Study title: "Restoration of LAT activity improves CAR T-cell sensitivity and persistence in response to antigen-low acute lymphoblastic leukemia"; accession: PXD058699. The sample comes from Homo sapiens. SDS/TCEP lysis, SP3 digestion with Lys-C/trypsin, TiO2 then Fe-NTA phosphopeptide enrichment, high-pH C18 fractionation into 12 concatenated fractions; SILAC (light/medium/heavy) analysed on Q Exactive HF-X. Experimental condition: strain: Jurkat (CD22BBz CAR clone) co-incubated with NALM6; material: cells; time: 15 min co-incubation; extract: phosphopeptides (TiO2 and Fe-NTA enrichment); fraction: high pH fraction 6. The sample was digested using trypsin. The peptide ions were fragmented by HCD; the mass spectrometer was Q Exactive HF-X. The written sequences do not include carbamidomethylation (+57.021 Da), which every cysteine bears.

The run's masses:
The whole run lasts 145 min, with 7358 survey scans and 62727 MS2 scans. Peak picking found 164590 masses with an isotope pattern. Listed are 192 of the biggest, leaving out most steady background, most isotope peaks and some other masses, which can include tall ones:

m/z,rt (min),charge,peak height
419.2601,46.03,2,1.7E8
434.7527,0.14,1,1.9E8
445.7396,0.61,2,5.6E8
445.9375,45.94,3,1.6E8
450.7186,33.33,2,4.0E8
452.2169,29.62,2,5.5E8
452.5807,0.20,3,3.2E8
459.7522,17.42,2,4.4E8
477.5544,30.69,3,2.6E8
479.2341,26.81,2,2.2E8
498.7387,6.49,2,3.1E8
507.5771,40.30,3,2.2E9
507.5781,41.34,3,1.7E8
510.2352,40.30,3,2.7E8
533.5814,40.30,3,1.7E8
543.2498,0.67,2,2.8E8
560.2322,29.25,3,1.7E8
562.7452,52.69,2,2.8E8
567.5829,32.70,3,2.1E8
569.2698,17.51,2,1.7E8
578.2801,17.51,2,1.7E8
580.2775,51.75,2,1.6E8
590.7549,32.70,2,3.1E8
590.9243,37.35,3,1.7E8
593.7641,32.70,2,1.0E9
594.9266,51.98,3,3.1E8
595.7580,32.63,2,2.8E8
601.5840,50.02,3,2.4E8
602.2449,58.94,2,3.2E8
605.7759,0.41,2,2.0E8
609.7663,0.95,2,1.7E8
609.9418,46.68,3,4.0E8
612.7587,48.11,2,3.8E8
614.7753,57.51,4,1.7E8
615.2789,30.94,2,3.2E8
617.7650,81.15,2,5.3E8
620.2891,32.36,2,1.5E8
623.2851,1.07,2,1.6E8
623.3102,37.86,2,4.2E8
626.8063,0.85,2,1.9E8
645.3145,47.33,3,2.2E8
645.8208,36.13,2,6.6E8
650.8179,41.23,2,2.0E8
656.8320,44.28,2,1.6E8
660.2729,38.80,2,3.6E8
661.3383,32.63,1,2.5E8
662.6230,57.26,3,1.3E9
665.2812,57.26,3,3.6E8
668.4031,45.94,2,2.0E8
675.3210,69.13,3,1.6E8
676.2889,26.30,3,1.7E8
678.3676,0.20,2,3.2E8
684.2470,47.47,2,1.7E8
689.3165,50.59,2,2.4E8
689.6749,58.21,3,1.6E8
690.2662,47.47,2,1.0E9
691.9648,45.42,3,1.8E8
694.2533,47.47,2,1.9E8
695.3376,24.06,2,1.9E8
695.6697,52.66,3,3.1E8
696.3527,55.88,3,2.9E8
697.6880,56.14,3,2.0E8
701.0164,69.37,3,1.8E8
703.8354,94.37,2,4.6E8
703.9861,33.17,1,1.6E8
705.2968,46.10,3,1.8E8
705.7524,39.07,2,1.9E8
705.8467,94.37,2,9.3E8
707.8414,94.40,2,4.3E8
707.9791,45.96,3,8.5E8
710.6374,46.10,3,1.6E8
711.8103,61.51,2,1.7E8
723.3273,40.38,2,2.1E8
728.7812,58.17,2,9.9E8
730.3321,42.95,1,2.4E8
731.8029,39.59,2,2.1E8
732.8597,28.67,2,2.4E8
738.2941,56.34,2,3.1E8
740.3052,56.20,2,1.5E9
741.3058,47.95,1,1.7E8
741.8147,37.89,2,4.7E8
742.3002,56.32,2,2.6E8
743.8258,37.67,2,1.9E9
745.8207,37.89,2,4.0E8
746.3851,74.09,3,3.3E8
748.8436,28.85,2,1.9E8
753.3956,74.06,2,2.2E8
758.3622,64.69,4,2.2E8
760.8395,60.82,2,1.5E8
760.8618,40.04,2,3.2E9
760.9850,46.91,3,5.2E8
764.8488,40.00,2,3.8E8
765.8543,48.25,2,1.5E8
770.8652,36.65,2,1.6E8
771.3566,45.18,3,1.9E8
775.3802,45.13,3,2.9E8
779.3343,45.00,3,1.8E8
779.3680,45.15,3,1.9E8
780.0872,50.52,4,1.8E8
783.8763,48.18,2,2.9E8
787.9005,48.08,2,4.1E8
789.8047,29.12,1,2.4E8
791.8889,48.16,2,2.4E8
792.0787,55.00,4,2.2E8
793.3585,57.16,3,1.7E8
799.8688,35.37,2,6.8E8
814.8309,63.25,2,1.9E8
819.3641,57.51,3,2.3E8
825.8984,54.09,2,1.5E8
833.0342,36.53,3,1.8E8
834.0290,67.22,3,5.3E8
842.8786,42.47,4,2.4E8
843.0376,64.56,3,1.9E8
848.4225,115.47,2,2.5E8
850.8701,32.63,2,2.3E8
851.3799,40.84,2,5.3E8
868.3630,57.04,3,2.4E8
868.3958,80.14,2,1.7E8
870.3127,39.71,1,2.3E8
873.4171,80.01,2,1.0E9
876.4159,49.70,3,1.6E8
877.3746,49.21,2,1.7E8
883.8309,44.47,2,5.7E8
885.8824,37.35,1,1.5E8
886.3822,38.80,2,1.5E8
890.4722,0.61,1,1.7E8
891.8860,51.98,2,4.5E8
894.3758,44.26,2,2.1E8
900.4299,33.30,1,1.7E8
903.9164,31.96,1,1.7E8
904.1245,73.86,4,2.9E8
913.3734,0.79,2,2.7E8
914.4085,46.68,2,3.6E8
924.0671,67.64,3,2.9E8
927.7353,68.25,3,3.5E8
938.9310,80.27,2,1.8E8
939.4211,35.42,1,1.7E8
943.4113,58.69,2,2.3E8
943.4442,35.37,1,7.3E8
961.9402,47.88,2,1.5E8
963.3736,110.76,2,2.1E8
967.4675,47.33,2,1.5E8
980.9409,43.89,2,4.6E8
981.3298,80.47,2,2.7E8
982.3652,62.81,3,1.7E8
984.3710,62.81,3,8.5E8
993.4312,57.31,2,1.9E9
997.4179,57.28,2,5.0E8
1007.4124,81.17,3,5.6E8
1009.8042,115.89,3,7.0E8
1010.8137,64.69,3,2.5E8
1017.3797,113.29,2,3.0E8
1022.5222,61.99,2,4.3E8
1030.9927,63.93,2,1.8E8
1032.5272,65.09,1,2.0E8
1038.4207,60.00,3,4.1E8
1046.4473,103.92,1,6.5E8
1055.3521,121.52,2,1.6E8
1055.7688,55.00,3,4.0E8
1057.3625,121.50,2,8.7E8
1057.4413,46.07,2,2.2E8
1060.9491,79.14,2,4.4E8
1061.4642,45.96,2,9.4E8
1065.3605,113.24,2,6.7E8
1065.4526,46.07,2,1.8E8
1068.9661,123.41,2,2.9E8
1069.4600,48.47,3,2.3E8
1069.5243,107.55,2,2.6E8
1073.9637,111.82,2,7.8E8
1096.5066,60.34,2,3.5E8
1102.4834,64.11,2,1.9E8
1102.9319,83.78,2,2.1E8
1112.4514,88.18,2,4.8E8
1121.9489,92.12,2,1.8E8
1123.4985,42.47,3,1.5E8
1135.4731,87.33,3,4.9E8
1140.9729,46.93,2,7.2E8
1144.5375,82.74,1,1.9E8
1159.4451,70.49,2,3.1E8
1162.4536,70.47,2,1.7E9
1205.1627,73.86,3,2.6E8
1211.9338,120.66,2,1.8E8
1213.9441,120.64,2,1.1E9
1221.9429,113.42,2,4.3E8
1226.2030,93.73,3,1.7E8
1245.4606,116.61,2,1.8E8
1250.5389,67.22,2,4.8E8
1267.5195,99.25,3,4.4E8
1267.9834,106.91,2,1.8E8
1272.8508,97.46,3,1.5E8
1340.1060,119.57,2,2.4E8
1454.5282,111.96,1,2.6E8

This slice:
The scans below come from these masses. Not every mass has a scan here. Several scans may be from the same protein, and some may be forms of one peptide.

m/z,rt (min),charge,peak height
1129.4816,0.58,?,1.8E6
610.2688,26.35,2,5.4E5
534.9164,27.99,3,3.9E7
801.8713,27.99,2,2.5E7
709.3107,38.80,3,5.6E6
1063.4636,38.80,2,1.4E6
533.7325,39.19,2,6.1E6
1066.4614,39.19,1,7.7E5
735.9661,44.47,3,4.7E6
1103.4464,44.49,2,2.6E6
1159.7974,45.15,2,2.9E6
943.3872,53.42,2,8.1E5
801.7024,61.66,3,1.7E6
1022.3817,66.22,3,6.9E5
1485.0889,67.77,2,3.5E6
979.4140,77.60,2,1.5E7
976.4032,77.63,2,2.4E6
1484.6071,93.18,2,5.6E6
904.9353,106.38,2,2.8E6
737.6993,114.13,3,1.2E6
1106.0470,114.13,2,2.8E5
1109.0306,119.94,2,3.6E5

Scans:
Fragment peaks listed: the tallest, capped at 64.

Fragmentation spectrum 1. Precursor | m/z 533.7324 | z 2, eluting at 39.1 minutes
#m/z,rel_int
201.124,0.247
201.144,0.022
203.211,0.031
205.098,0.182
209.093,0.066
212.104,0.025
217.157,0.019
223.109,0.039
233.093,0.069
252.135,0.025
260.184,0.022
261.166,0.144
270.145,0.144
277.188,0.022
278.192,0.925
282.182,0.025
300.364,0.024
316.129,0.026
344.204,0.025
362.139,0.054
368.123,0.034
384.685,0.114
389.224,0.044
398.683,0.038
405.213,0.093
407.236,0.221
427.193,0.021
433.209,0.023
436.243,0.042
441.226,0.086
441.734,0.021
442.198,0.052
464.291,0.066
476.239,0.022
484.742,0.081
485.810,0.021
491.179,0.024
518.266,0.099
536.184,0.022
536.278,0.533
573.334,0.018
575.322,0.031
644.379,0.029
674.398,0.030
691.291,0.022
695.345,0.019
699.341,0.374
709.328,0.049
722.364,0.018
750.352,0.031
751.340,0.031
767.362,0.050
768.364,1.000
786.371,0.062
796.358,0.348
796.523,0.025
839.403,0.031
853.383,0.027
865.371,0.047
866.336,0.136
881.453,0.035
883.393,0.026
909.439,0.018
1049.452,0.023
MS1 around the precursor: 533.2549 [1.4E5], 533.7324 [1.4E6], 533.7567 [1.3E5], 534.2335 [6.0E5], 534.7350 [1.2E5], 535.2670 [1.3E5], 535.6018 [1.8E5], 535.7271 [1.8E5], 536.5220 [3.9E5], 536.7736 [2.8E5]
Top hit: SLS(+79.97)YEEPR(+6.02)
ID confidence: confident
Other candidates: -
Assigned peaks: 201.124 is b2, 260.184 is y2-18, 261.166 is y2-17, 270.145 is b3-98, 278.192 is y2, 368.123 is b3, 384.685 is y6-98^2, 389.224 is y3-18, 407.236 is y3, 433.209 is b4-98, 441.226 is y7-98^2, 484.742 is precursor-98^2, 518.266 is y4-18, 536.278 is y4, 691.291 is b6-98, 699.341 is y5, 768.364 is y6-98, 866.336 is y6, 881.453 is y7-98

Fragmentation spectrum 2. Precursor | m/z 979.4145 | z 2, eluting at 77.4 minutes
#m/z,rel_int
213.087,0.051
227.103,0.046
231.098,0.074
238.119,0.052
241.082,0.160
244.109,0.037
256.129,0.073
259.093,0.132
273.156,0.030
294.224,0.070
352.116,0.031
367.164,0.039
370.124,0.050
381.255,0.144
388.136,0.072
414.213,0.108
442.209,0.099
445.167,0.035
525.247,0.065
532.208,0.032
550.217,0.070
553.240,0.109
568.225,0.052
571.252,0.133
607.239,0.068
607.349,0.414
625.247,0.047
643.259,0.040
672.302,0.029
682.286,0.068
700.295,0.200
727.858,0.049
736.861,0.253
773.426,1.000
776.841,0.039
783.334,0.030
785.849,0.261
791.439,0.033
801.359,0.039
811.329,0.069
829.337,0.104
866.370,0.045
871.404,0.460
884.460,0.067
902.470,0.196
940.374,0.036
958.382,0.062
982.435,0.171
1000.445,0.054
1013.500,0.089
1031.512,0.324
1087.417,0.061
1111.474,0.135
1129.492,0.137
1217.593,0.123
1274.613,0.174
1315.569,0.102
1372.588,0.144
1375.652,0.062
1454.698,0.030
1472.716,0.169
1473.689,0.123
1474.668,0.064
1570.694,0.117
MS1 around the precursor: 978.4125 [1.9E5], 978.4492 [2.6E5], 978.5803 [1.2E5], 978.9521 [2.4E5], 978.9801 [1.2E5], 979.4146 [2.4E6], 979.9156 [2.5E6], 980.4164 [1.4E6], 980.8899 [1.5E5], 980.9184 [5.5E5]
Top hit: EEEPTGWEEPS(+79.97)PESIR(+6.02)
ID confidence: confident
Other candidates: -
Assigned peaks: 227.103 is int. EP, 231.098 is a2, 238.119 is int. PTG-18, 241.082 is b2-18, 244.109 is int. GW, 256.129 is int. PTG, 259.093 is b2, 294.224 is y2, 370.124 is b3-18, 381.255 is y3, 388.136 is b3, 442.209 is int. PTGW, 568.225 is b5-18, 571.252 is int. PTGWE, 607.349 is y5, 625.247 is b6-18, 643.259 is b6, 700.295 is int. PTGWEE, 736.861 is y13-98^2, 773.426 is y7-98, 776.841 is y13-18^2, 785.849 is y13^2, 811.329 is b7-18, 829.337 is b7, 871.404 is y7, 902.470 is y8-98, 940.374 is b8-18, 958.382 is b8, 982.435 is y8-18, 1000.445 is y8, 1031.512 is y9-98, 1087.417 is b9, 1111.474 is y9-18, 1129.492 is y9, 1217.593 is y10-98, 1274.613 is y11-98, 1315.569 is y10, 1372.588 is y11, 1375.652 is y12-98, 1472.716 is y13-98, 1570.694 is y13

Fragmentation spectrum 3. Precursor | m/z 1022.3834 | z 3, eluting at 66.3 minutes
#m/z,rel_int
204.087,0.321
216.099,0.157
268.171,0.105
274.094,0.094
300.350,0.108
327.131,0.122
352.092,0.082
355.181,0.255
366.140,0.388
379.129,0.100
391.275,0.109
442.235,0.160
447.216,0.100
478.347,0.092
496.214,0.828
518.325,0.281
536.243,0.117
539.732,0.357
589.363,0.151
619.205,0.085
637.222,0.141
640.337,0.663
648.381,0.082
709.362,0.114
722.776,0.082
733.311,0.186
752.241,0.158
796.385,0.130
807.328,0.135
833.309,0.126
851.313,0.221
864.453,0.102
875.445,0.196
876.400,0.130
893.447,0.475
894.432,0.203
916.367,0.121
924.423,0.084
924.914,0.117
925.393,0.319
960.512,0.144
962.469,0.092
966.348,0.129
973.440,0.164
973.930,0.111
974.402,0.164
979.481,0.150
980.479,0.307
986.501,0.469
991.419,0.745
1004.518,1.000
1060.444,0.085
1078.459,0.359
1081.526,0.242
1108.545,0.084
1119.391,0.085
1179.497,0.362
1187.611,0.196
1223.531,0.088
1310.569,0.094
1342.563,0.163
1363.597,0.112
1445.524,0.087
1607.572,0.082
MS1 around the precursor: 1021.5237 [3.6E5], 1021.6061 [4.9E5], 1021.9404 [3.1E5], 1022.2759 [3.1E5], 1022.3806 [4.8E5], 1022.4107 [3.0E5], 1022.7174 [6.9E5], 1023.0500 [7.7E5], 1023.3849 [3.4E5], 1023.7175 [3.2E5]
Top hit: SGSM(+15.99)EEDVDTS(+79.97)PGGDYYTSPSS(+79.97)PTSSSR(+6.02)
ID confidence: probable
Other candidates: SGSM(+15.99)EEDVDT(+79.97)SPGGDYYTSPSS(+79.97)PTSSSR(+6.02), unlikely
Assigned peaks for the first candidate: 268.171 is y2, 327.131 is int. PGGD, 352.092 is int. PSS(+79.97), 355.181 is y7-98^2, 379.129 is b4, 442.235 is y4, 496.214 is y9^2, 539.732 is y10^2, 619.205 is b6-18, 637.222 is b6, 640.337 is y6, 709.362 is y7-98, 752.241 is b7, 796.385 is y8-98, 807.328 is y7, 833.309 is b8-18, 851.313 is b8, 893.447 is y9-98, 916.367 is y17^2, 966.348 is b9, 974.402 is y9-17, 980.479 is y10-98, 991.419 is y9, 1060.444 is y10-18, 1078.459 is y10, 1081.526 is y11-98, 1179.497 is y11, 1342.563 is y12

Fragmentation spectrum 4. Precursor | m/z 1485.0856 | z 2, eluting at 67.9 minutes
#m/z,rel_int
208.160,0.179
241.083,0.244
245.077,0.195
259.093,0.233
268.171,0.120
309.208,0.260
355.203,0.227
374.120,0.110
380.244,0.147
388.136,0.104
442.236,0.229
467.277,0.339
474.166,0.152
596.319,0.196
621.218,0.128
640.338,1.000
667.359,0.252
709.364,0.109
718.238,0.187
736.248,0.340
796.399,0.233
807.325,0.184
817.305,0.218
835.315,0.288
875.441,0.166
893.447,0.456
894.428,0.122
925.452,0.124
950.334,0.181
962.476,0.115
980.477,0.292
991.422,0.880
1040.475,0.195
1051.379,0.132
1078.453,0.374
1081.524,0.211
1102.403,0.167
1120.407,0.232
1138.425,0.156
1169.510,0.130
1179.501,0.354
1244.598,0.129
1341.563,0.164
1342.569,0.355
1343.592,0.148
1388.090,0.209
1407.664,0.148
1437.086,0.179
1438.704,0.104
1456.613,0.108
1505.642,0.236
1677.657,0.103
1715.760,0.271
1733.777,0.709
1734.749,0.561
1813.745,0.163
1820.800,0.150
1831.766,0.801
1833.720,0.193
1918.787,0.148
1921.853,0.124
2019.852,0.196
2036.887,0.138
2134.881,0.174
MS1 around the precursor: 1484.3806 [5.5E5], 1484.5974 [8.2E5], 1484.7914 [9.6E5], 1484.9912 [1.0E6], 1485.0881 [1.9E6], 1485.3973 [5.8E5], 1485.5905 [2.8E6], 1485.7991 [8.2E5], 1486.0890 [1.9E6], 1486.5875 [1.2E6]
Against scan 3, the neutral mass is about 95.97 Da lighter. The peaks in common include that scan's y2, y4, y6, y7, y9, y10, y11 and y12.
Top hit: SGSMEEDVDTSPGGDYYTSPSS(+79.97)PTSSSR(+6.02)
ID confidence: probable
Other candidates: -
Assigned peaks: 241.083 is int. EE-18, 245.077 is int. ED, 259.093 is int. EE, 268.171 is y2, 355.203 is y3, 374.120 is int. EED, 442.236 is y4, 474.166 is b5-18, 621.218 is b6, 640.338 is y6, 709.364 is y7-98, 718.238 is b7-18, 736.248 is b7, 796.399 is y8-98, 807.325 is y7, 817.305 is b8-18, 835.315 is b8, 893.447 is y9-98, 950.334 is b9, 980.477 is y10-98, 991.422 is y9, 1051.379 is b10, 1078.453 is y10, 1081.524 is y11-98, 1120.407 is b11-18, 1138.425 is b11, 1179.501 is y11, 1244.598 is y12-98, 1342.569 is y12, 1407.664 is y13-98, 1505.642 is y13, 1677.657 is y15, 1733.777 is y17-98, 1813.745 is y17-18, 1820.800 is y18-98, 1831.766 is y17, 1918.787 is y18, 1921.853 is y19-98, 2019.852 is y19, 2036.887 is y20-98, 2134.881 is y20

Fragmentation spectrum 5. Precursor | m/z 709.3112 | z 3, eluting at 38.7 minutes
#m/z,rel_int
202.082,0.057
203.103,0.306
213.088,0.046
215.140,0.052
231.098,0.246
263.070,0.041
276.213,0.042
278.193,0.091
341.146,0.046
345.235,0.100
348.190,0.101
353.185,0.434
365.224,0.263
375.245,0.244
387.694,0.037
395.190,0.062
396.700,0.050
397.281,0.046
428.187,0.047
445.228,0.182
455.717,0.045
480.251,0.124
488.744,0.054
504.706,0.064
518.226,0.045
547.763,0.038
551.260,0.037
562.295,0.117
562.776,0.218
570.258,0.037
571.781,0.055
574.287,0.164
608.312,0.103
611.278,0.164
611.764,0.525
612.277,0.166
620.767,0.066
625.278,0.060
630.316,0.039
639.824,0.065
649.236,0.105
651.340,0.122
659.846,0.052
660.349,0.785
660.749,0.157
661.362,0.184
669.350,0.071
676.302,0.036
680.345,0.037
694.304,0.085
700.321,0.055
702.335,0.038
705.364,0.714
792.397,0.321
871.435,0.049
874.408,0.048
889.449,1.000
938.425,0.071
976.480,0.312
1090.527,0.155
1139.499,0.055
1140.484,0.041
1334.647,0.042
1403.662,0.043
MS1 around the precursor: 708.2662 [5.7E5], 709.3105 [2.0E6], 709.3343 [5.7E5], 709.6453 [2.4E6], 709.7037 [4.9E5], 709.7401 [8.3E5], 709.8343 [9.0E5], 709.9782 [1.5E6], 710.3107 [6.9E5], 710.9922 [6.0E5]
Top hit: TEM(+15.99)DK(+4.03)S(+79.97)PFNSPSPQDSPR(+6.02)
ID confidence: confident
Other candidates: -
Assigned peaks: 202.082 is int. NS, 203.103 is a2, 213.088 is b2-18, 231.098 is b2, 263.070 is int. M(+15.99)D, 278.193 is y2, 341.146 is int. PQD, 353.185 is y6^2, 365.224 is y3, 387.694 is y7-18^2, 395.190 is int. M(+15.99)DK(+4.03), 396.700 is y7^2, 445.228 is y8^2, 480.251 is y4, 488.744 is y9^2, 570.258 is b10-98^2, 608.312 is y5, 625.278 is b5, 694.304 is b6-98, 702.335 is y13-98^2, 705.364 is y6, 792.397 is y7, 871.435 is y8-18, 889.449 is y8, 938.425 is b8-98, 976.480 is y9, 1090.527 is y10, 1139.499 is b10-98, 1334.647 is y12, 1403.662 is y13-98

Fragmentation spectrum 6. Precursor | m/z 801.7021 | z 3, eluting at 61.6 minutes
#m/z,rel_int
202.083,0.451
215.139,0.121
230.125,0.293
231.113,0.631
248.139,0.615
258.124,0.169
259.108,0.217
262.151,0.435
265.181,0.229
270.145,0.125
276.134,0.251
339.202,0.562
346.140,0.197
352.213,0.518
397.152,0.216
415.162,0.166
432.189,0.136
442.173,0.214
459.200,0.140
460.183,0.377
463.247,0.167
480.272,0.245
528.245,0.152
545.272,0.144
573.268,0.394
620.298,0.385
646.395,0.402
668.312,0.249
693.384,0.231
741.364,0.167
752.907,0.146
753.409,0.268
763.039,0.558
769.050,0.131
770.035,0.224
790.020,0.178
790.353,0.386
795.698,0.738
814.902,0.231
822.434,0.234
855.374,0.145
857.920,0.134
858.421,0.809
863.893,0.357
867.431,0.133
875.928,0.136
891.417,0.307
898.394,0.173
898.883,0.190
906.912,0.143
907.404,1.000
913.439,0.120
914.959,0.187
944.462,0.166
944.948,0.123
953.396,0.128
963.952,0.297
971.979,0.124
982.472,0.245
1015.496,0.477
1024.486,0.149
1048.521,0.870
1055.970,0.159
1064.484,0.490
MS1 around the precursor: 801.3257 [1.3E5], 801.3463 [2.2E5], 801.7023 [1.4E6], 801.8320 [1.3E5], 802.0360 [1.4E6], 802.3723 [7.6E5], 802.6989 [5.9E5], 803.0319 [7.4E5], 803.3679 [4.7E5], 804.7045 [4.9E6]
Top hit: QFSNISFSR(+6.02)DS(+79.97)PEENVQSNK(+4.03)
ID confidence: likely
Other candidates: QFSNISFS(+79.97)R(+6.02)DSPEENVQSNK(+4.03), unlikely
Assigned peaks for the first candidate: 202.083 is int. SN, 248.139 is a2, 258.124 is b2-18, 259.108 is b2-17, 265.181 is y2, 276.134 is b2, 346.140 is b3-17, 352.213 is y3, 459.200 is b4-18, 460.183 is b4-17, 463.247 is y4-17, 480.272 is y4, 573.268 is b5-17, 693.384 is y6, 741.364 is y13-98^2, 790.353 is y13^2, 795.698 is precursor-18^3, 814.902 is y14-98^2, 822.434 is y7, 855.374 is y14-17^2, 858.421 is y15-98^2, 863.893 is y14^2, 898.394 is y15-18^2, 898.883 is y15-17^2, 907.404 is y15^2, 914.959 is y16-98^2, 963.952 is y16^2, 971.979 is y17-98^2, 1015.496 is y18-98^2, 1048.521 is y9, 1055.970 is y18-17^2, 1064.484 is y18^2

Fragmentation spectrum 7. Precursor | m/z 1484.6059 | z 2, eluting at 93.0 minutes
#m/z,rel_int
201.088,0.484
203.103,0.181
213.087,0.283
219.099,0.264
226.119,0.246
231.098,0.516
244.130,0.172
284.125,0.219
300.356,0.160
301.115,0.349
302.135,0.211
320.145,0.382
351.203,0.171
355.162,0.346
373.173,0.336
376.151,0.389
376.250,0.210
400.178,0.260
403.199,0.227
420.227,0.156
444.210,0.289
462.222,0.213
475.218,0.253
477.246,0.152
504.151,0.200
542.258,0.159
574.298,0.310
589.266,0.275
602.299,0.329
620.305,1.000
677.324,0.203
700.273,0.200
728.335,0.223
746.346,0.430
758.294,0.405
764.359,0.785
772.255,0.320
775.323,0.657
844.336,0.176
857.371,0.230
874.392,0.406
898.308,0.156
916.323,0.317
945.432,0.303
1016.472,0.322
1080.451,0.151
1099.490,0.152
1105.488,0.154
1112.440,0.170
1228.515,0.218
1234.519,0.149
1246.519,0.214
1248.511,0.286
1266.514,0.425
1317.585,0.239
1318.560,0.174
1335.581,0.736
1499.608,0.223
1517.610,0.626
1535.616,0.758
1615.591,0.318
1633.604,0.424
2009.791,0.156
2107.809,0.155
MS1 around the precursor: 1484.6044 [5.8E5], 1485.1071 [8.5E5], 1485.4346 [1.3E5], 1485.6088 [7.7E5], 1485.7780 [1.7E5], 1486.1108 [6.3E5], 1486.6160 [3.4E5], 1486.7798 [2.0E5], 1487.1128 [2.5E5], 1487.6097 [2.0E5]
Top hit: EAS(+79.97)PGPVGSPDEEDGEPDYVNGEVAATEA
ID confidence: probable
Other candidates: -
Assigned peaks: 201.088 is b2, 203.103 is int. TE-28, 213.087 is int. PD, 219.099 is y2, 226.119 is int. VGS-18, 231.098 is int. TE, 244.130 is int. VGS, 284.125 is int. GEP, 301.115 is int. NGE, 302.135 is y3-18, 320.145 is y3, 351.203 is int. PGPV, 373.173 is y4-18, 376.151 is int. PDY, 444.210 is y5-18, 462.222 is y5, 475.218 is int. PDYV, 504.151 is b5-18, 589.266 is int. PDYVN, 620.305 is b7-98, 677.324 is b8-98, 700.273 is b7-18, 764.359 is b9-98, 844.336 is b9-18, 1105.488 is b12-98, 1234.519 is b13-98, 1317.585 is y13-18, 1318.560 is y13-17, 1535.616 is b16-98, 1615.591 is b16-18, 1633.604 is b16, 2009.791 is y19, 2107.809 is b20

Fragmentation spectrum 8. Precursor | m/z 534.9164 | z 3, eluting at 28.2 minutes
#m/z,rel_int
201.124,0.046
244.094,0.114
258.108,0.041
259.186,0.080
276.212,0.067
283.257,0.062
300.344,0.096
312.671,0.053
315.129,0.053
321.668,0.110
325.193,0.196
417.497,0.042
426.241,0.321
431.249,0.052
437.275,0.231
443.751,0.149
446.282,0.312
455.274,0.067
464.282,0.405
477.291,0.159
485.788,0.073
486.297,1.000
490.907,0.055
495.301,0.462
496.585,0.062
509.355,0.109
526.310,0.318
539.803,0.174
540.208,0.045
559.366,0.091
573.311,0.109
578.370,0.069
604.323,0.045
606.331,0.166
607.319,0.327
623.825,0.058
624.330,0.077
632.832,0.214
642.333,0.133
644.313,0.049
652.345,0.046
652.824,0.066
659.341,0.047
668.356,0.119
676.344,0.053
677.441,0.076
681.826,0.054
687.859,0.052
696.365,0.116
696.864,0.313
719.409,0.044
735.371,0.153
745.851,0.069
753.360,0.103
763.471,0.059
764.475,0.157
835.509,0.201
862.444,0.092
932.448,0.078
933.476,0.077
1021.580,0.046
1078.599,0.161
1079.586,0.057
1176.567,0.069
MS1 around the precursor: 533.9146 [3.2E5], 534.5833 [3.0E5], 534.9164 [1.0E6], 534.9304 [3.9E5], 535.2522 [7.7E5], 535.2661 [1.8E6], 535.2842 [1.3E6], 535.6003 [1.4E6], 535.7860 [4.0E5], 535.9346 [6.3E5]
Top hit: SLR(+6.02)EDQQS(+79.97)FTGSR(+6.02)
ID confidence: confident
Other candidates: -
Assigned peaks: 201.124 is b2, 321.668 is y6-98^2, 325.193 is y3, 426.241 is y4, 573.311 is y5, 607.319 is b5, 642.333 is y6-98, 652.824 is y11-98^2, 735.371 is b6, 932.448 is b8-98

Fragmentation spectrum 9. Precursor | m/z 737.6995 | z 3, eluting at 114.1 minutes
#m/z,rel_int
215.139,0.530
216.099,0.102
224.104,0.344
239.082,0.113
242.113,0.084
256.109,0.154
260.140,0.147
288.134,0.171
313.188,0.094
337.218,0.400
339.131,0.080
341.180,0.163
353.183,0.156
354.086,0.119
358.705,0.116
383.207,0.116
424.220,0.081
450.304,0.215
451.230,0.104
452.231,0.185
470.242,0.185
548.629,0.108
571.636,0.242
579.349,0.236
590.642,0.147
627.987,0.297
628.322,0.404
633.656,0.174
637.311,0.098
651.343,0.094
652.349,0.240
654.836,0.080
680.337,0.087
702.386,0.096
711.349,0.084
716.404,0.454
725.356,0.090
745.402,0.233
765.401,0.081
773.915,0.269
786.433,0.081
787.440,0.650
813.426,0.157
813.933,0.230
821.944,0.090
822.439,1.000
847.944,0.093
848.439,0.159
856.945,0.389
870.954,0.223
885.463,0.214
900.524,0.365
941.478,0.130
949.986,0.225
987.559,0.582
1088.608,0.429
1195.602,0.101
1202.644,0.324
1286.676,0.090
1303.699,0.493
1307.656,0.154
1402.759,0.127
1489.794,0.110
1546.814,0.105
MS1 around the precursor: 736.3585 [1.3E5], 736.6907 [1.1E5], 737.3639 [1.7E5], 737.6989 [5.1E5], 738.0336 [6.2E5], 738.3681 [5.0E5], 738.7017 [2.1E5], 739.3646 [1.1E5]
Top hit: LTWS(+79.97)PGSVTNTSLAHELWK(+4.03)
ID confidence: confident
Other candidates: -
Assigned peaks: 215.139 is b2, 216.099 is int. TN, 224.104 is int. PGS-18, 242.113 is int. PGS, 260.140 is int. TW-28, 288.134 is int. TW, 337.218 is y2, 341.180 is int. PGSV, 354.086 is int. WS(+79.97), 358.705 is y5^2, 383.207 is b3-18, 450.304 is y3, 451.230 is int. LAHE, 470.242 is b4-98, 579.349 is y4, 652.349 is y11^2, 711.349 is b7-98, 716.404 is y5, 745.402 is y13^2, 765.401 is y14-17^2, 773.915 is y14^2, 787.440 is y6, 813.426 is y15-18^2, 813.933 is y15-17^2, 822.439 is y15^2, 856.945 is y16-98^2, 900.524 is y7, 949.986 is y17-98^2, 987.559 is y8, 1088.608 is y9, 1202.644 is y10, 1286.676 is y11-17, 1303.699 is y11, 1402.759 is y12, 1489.794 is y13, 1546.814 is y14

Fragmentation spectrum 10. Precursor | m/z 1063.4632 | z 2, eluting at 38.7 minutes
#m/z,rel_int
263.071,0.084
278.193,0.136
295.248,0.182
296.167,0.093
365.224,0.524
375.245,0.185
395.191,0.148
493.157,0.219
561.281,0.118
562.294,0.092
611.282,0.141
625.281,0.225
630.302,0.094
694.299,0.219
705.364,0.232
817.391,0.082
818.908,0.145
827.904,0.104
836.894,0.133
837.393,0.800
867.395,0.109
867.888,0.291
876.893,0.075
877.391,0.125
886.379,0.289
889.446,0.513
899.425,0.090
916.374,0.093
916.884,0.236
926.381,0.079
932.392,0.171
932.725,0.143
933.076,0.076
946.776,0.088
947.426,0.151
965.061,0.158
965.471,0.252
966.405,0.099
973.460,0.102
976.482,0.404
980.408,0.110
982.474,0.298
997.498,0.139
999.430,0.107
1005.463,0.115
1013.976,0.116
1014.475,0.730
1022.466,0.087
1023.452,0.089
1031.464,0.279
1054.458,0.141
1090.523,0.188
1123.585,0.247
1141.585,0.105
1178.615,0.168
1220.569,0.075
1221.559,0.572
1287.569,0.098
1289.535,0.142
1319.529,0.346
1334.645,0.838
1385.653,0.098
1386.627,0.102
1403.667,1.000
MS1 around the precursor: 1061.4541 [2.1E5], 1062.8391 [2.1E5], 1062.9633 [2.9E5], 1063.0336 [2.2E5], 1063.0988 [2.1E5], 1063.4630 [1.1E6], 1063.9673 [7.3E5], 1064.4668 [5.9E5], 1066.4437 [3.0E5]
The same neutral mass as scan 5, in a different charge state and at about the same time. Recurring here: that scan's b5, y2, y3, y6, y8, y9, y10 and y12.
Top hit: TEM(+15.99)DK(+4.03)S(+79.97)PFNSPSPQDSPR(+6.02)
ID confidence: confident
Other candidates: -
Assigned peaks: 263.071 is int. M(+15.99)D, 278.193 is y2, 365.224 is y3, 395.191 is int. M(+15.99)DK(+4.03), 493.157 is b4, 561.281 is b5-64, 625.281 is b5, 694.299 is b6-98, 705.364 is y6, 817.391 is y14^2, 889.446 is y8, 899.425 is y16-98^2, 976.482 is y9, 1014.475 is precursor-98^2, 1031.464 is precursor-64^2, 1054.458 is precursor-18^2, 1090.523 is y10, 1220.569 is y11-17, 1334.645 is y12, 1403.667 is y13-98

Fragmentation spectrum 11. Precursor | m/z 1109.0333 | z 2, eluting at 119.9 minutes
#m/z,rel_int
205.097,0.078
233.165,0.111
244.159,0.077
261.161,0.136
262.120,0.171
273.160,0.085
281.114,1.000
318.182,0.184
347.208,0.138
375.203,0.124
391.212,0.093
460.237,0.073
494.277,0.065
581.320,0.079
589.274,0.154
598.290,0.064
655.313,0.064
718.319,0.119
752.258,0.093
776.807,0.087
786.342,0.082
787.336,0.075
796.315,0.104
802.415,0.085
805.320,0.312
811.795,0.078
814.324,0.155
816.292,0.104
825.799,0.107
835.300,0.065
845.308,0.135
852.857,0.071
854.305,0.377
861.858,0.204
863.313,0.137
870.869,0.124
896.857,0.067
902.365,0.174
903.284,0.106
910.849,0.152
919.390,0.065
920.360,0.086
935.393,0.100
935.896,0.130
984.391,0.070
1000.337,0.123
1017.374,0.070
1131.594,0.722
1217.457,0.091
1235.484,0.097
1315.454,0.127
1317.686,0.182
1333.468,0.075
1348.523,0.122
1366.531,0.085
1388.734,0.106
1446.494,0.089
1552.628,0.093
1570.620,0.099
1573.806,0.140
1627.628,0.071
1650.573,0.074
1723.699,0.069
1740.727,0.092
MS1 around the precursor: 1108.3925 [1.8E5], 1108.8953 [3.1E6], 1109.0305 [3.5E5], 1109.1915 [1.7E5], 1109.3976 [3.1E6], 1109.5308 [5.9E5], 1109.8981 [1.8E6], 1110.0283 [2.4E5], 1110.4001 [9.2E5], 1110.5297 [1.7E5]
Top hit: T(+79.97)YSLVGQAWPGPLADMAPTR(+6.02)
ID confidence: possible
Other candidates: TYS(+79.97)LVGQAWPGPLADMAPTR(+6.02), unlikely
Assigned peaks for the first candidate: 581.320 is y5, 802.415 is b8-98, 1131.594 is y11, 1317.686 is y12, 1388.734 is y13, 1573.806 is y15

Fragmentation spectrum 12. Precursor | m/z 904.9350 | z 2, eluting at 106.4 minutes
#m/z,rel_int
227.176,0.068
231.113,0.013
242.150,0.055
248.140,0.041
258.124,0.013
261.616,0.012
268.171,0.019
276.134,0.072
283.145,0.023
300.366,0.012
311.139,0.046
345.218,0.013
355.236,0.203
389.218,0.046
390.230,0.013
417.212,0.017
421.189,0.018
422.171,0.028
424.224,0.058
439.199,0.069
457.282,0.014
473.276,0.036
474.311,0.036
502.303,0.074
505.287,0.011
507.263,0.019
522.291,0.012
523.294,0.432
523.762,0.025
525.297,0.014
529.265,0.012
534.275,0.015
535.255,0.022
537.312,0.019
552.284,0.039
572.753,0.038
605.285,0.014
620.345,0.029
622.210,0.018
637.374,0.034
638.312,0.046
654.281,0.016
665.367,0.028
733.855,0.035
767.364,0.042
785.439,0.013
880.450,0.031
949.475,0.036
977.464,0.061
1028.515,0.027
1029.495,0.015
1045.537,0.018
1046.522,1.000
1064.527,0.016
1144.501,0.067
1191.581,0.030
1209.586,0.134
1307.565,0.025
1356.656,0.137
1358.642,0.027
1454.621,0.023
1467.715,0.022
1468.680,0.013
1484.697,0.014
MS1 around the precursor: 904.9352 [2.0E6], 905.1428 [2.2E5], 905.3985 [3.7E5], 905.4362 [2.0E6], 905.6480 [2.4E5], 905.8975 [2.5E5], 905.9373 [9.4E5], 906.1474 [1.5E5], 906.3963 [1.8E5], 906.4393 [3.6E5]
Top hit: LLQFYPS(+79.97)LEDPASSR(+6.02)
ID confidence: confident
Other candidates: -
Assigned peaks: 227.176 is b2, 242.150 is int. LQ, 248.140 is int. QF-28, 268.171 is y2, 276.134 is int. QF, 283.145 is int. FY-28, 311.139 is int. FY, 355.236 is b3, 389.218 is int. LQF, 439.199 is int. QFY, 474.311 is a4, 502.303 is b4, 505.287 is y5-18, 523.294 is y5, 523.762 is y10-98^2, 552.284 is int. LQFY, 572.753 is y10^2, 622.210 is int. PS(+79.97)LED, 637.374 is a5, 654.281 is y11^2, 665.367 is b5, 767.364 is y7, 880.450 is y8, 949.475 is y9-98, 1046.522 is y10-98, 1144.501 is y10, 1209.586 is y11-98, 1307.565 is y11, 1356.656 is y12-98, 1454.621 is y12

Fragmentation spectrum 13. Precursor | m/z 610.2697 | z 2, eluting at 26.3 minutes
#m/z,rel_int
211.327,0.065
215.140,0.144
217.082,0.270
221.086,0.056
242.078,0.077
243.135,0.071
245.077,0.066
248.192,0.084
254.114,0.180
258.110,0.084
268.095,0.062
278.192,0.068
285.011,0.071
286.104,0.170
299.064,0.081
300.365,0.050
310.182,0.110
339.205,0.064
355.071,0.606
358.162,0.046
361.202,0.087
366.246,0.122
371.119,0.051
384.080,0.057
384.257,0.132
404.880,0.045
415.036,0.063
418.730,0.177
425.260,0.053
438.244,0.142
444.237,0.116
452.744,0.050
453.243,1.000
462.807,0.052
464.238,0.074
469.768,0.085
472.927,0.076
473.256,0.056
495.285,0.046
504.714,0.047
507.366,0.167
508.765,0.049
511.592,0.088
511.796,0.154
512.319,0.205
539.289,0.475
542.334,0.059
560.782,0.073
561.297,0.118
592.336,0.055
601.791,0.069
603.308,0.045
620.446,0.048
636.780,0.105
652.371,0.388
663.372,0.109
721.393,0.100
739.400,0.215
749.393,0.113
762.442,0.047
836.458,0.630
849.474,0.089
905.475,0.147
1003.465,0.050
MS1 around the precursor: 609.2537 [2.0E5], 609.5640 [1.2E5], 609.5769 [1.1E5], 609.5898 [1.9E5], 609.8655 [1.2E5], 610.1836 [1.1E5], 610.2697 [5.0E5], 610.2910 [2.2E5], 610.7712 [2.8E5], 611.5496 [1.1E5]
Top hit: SES(+79.97)PSLTQER(+6.02)
ID confidence: confident
Other candidates: -
Assigned peaks: 215.140 is int. LT, 217.082 is b2, 258.110 is int. QE, 286.104 is b3-98, 310.182 is y2, 361.202 is y6-18^2, 384.080 is b3, 418.730 is y7^2, 438.244 is y3, 453.243 is y8-98^2, 539.289 is y4, 652.371 is y5, 721.393 is y6-18, 739.400 is y6, 836.458 is y7, 905.475 is y8-98, 1003.465 is y8

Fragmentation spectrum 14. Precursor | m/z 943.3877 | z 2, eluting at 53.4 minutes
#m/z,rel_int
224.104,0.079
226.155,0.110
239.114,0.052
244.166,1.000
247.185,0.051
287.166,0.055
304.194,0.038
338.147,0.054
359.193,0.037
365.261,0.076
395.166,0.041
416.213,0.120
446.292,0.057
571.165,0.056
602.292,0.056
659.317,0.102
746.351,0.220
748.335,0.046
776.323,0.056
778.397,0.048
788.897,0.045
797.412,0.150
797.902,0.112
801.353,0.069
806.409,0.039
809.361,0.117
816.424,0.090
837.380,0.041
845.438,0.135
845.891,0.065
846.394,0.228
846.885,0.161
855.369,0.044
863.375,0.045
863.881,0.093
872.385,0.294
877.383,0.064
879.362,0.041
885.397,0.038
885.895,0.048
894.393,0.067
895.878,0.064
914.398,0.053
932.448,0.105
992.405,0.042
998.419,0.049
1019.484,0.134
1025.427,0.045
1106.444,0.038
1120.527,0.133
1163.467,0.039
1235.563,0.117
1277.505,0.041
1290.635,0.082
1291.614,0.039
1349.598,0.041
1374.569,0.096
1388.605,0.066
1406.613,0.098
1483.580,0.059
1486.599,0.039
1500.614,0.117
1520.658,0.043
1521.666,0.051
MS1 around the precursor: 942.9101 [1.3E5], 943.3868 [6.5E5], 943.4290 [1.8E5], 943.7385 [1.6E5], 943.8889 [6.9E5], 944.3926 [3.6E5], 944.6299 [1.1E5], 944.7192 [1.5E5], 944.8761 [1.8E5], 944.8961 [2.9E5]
Top hit: TS(+79.97)PNGNDTSSVSGWGDPK
ID confidence: probable
Other candidates: T(+79.97)SPNGNDTSSVSGWGDPK, unlikely
Assigned peaks for the first candidate: 226.155 is y2-18, 244.166 is y2, 359.193 is y3, 416.213 is y4, 602.292 is y5, 659.317 is y6, 746.351 is y7, 809.361 is y16^2, 894.393 is precursor-98^2, 932.448 is y9, 1019.484 is y10, 1120.527 is y11, 1235.563 is y12, 1349.598 is y13, 1388.605 is y14-18, 1406.613 is y14, 1520.658 is y15, 1521.666 is y15 iso1

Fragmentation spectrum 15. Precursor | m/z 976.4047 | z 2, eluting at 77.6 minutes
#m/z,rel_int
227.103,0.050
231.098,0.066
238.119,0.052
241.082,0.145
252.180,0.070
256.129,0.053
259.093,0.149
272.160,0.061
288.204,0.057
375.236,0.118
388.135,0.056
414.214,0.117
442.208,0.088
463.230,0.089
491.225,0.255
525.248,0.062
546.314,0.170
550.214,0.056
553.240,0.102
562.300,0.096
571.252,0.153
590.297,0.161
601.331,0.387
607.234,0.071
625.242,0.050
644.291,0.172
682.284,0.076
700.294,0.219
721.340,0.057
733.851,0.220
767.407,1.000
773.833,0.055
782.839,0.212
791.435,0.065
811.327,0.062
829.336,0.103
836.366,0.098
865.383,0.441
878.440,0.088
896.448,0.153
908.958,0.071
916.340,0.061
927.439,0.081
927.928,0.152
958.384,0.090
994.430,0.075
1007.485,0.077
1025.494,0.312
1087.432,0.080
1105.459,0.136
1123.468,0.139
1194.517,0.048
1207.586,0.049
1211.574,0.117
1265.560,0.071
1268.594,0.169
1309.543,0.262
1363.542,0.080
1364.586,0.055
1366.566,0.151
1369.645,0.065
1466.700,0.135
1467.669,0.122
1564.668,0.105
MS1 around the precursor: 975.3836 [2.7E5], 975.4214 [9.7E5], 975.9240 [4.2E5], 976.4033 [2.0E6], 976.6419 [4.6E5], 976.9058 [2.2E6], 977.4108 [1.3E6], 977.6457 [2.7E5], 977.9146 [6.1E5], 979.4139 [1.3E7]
Against scan 2, this peptide measures about 6.02 Da lighter. Shared peaks include that scan's b2, b3, b7, b8 and b9. Moved by the same mass: that scan's y2 to 288.204, y3 to 375.236, y5 to 601.331, y7 to 865.383, y8 to 994.430.
Top hit: EEEPTGWEEPS(+79.97)PESIR
ID confidence: confident
Other candidates: -
Assigned peaks: 227.103 is int. EP, 231.098 is a2, 238.119 is int. PTG-18, 241.082 is b2-18, 256.129 is int. PTG, 259.093 is b2, 288.204 is y2, 375.236 is y3, 388.135 is b3, 442.208 is int. PTGW, 571.252 is int. PTGWE, 601.331 is y5, 625.242 is b6-18, 700.294 is int. PTGWEE, 733.851 is y13-98^2, 767.407 is y7-98, 773.833 is y13-18^2, 782.839 is y13^2, 811.327 is b7-18, 829.336 is b7, 865.383 is y7, 896.448 is y8-98, 958.384 is b8, 994.430 is y8, 1025.494 is y9-98, 1087.432 is b9, 1105.459 is y9-18, 1123.468 is y9, 1211.574 is y10-98, 1268.594 is y11-98, 1309.543 is y10, 1366.566 is y11, 1369.645 is y12-98, 1466.700 is y13-98, 1564.668 is y13

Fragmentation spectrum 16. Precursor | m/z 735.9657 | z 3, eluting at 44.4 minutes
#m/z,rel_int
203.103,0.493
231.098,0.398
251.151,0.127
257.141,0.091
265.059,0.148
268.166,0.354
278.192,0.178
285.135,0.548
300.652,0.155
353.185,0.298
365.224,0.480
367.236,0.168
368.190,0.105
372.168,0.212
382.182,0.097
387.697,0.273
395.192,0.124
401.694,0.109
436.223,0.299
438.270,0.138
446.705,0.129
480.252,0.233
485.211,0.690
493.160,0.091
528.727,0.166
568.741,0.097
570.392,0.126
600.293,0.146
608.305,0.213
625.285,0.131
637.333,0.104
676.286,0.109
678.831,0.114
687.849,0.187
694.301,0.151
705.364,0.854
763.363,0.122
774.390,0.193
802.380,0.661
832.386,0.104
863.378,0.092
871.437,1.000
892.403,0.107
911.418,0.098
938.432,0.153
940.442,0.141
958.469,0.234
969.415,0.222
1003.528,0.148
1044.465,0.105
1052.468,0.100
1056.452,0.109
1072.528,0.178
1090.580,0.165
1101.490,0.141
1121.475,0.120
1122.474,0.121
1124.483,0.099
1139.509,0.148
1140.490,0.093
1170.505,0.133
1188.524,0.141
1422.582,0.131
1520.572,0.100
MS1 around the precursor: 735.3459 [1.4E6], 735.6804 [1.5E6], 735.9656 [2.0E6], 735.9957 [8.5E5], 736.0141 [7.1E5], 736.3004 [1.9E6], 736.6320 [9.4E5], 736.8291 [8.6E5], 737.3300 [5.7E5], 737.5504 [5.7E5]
Relative to scan 10, the neutral mass is about 79.96 Da heavier. Shared peaks include scan 10's b4, b5, y2, y3 and y6. Moved by the same mass: that scan's y8 to 969.415, y9 to 1056.452.
Top hit: TEM(+15.99)DK(+4.03)S(+79.97)PFNSPS(+79.97)PQDSPR(+6.02)
ID confidence: confident
Other candidates: -
Assigned peaks: 203.103 is a2, 231.098 is b2, 265.059 is int. S(+79.97)P, 278.192 is y2, 353.185 is y6^2, 365.224 is y3, 387.697 is y7-98^2, 395.192 is int. M(+15.99)DK(+4.03), 436.223 is y8-98^2, 480.252 is y4, 485.211 is y8^2, 493.160 is b4, 528.727 is y9^2, 608.305 is y5, 625.285 is b5, 694.301 is b6-98, 705.364 is y6, 774.390 is y7-98, 871.437 is y8-98, 938.432 is b8-98, 958.469 is y9-98, 969.415 is y8, 1052.468 is b9-98, 1056.452 is y9, 1139.509 is b10-98

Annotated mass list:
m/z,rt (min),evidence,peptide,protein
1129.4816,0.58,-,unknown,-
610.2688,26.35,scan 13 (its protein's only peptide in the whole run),SES(+79.97)PSLTQER(+6.02),FANCD2 (rests on one peptide)
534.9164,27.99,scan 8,SLR(+6.02)EDQQS(+79.97)FTGSR(+6.02),LAT2
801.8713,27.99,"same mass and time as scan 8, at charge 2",SLR(+6.02)EDQQS(+79.97)FTGSR(+6.02),LAT2
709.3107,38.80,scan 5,TEM(+15.99)DK(+4.03)S(+79.97)PFNSPSPQDSPR(+6.02),NFIC
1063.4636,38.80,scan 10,TEM(+15.99)DK(+4.03)S(+79.97)PFNSPSPQDSPR(+6.02),NFIC
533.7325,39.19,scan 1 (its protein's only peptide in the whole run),SLS(+79.97)YEEPR(+6.02),DCP1B (rests on one peptide)
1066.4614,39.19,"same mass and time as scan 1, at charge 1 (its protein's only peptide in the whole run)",SLS(+79.97)YEEPR(+6.02),DCP1B (rests on one peptide)
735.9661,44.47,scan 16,TEM(+15.99)DK(+4.03)S(+79.97)PFNSPS(+79.97)PQDSPR(+6.02),NFIC
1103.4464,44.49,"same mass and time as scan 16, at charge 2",TEM(+15.99)DK(+4.03)S(+79.97)PFNSPS(+79.97)PQDSPR(+6.02),NFIC
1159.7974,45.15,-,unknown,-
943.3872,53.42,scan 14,TS(+79.97)PNGNDTSSVSGWGDPK (site uncertain),TNRC6A
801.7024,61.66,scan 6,QFSNISFSR(+6.02)DS(+79.97)PEENVQSNK(+4.03) (site uncertain),TNRC6A
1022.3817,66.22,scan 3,SGSM(+15.99)EEDVDTS(+79.97)PGGDYYTSPSS(+79.97)PTSSSR(+6.02) (site uncertain),NFIC
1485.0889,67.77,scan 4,SGSMEEDVDTSPGGDYYTSPSS(+79.97)PTSSSR(+6.02),NFIC
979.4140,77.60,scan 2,EEEPTGWEEPS(+79.97)PESIR(+6.02),TNRC6A
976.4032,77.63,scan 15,EEEPTGWEEPS(+79.97)PESIR,TNRC6A
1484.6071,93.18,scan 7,EAS(+79.97)PGPVGSPDEEDGEPDYVNGEVAATEA,LAT2
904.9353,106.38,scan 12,LLQFYPS(+79.97)LEDPASSR(+6.02),LAT2
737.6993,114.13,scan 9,LTWS(+79.97)PGSVTNTSLAHELWK(+4.03),TNRC6A
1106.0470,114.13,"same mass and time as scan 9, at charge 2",LTWS(+79.97)PGSVTNTSLAHELWK(+4.03),TNRC6A
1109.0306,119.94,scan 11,T(+79.97)YSLVGQAWPGPLADMAPTR(+6.02) (uncertain),"LAT2, if the peptide is right"

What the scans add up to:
- Scans 2, 6, 9, 14 and 15: 4 peptides of Trinucleotide repeat-containing gene 6A protein (TNRC6A, Q8NDV7). These scans cover residues 770-787, 981-996, 1207-1226 and 1701-1719 of its 1962 residues.
- Scans 3, 4, 5, 10 and 16: 2 peptides of Nuclear factor 1 C-type (NFIC, P08651). These scans cover residues 284-311 and 328-345 of its 508 residues.
- Scans 7, 8 and 12: 3 peptides of Linker for activation of T-cells family member 2 (LAT2, Q9GZY6). These scans cover residues 44-56, 80-94 and 215-243 of its 243 residues. Scan 11 may belong here too.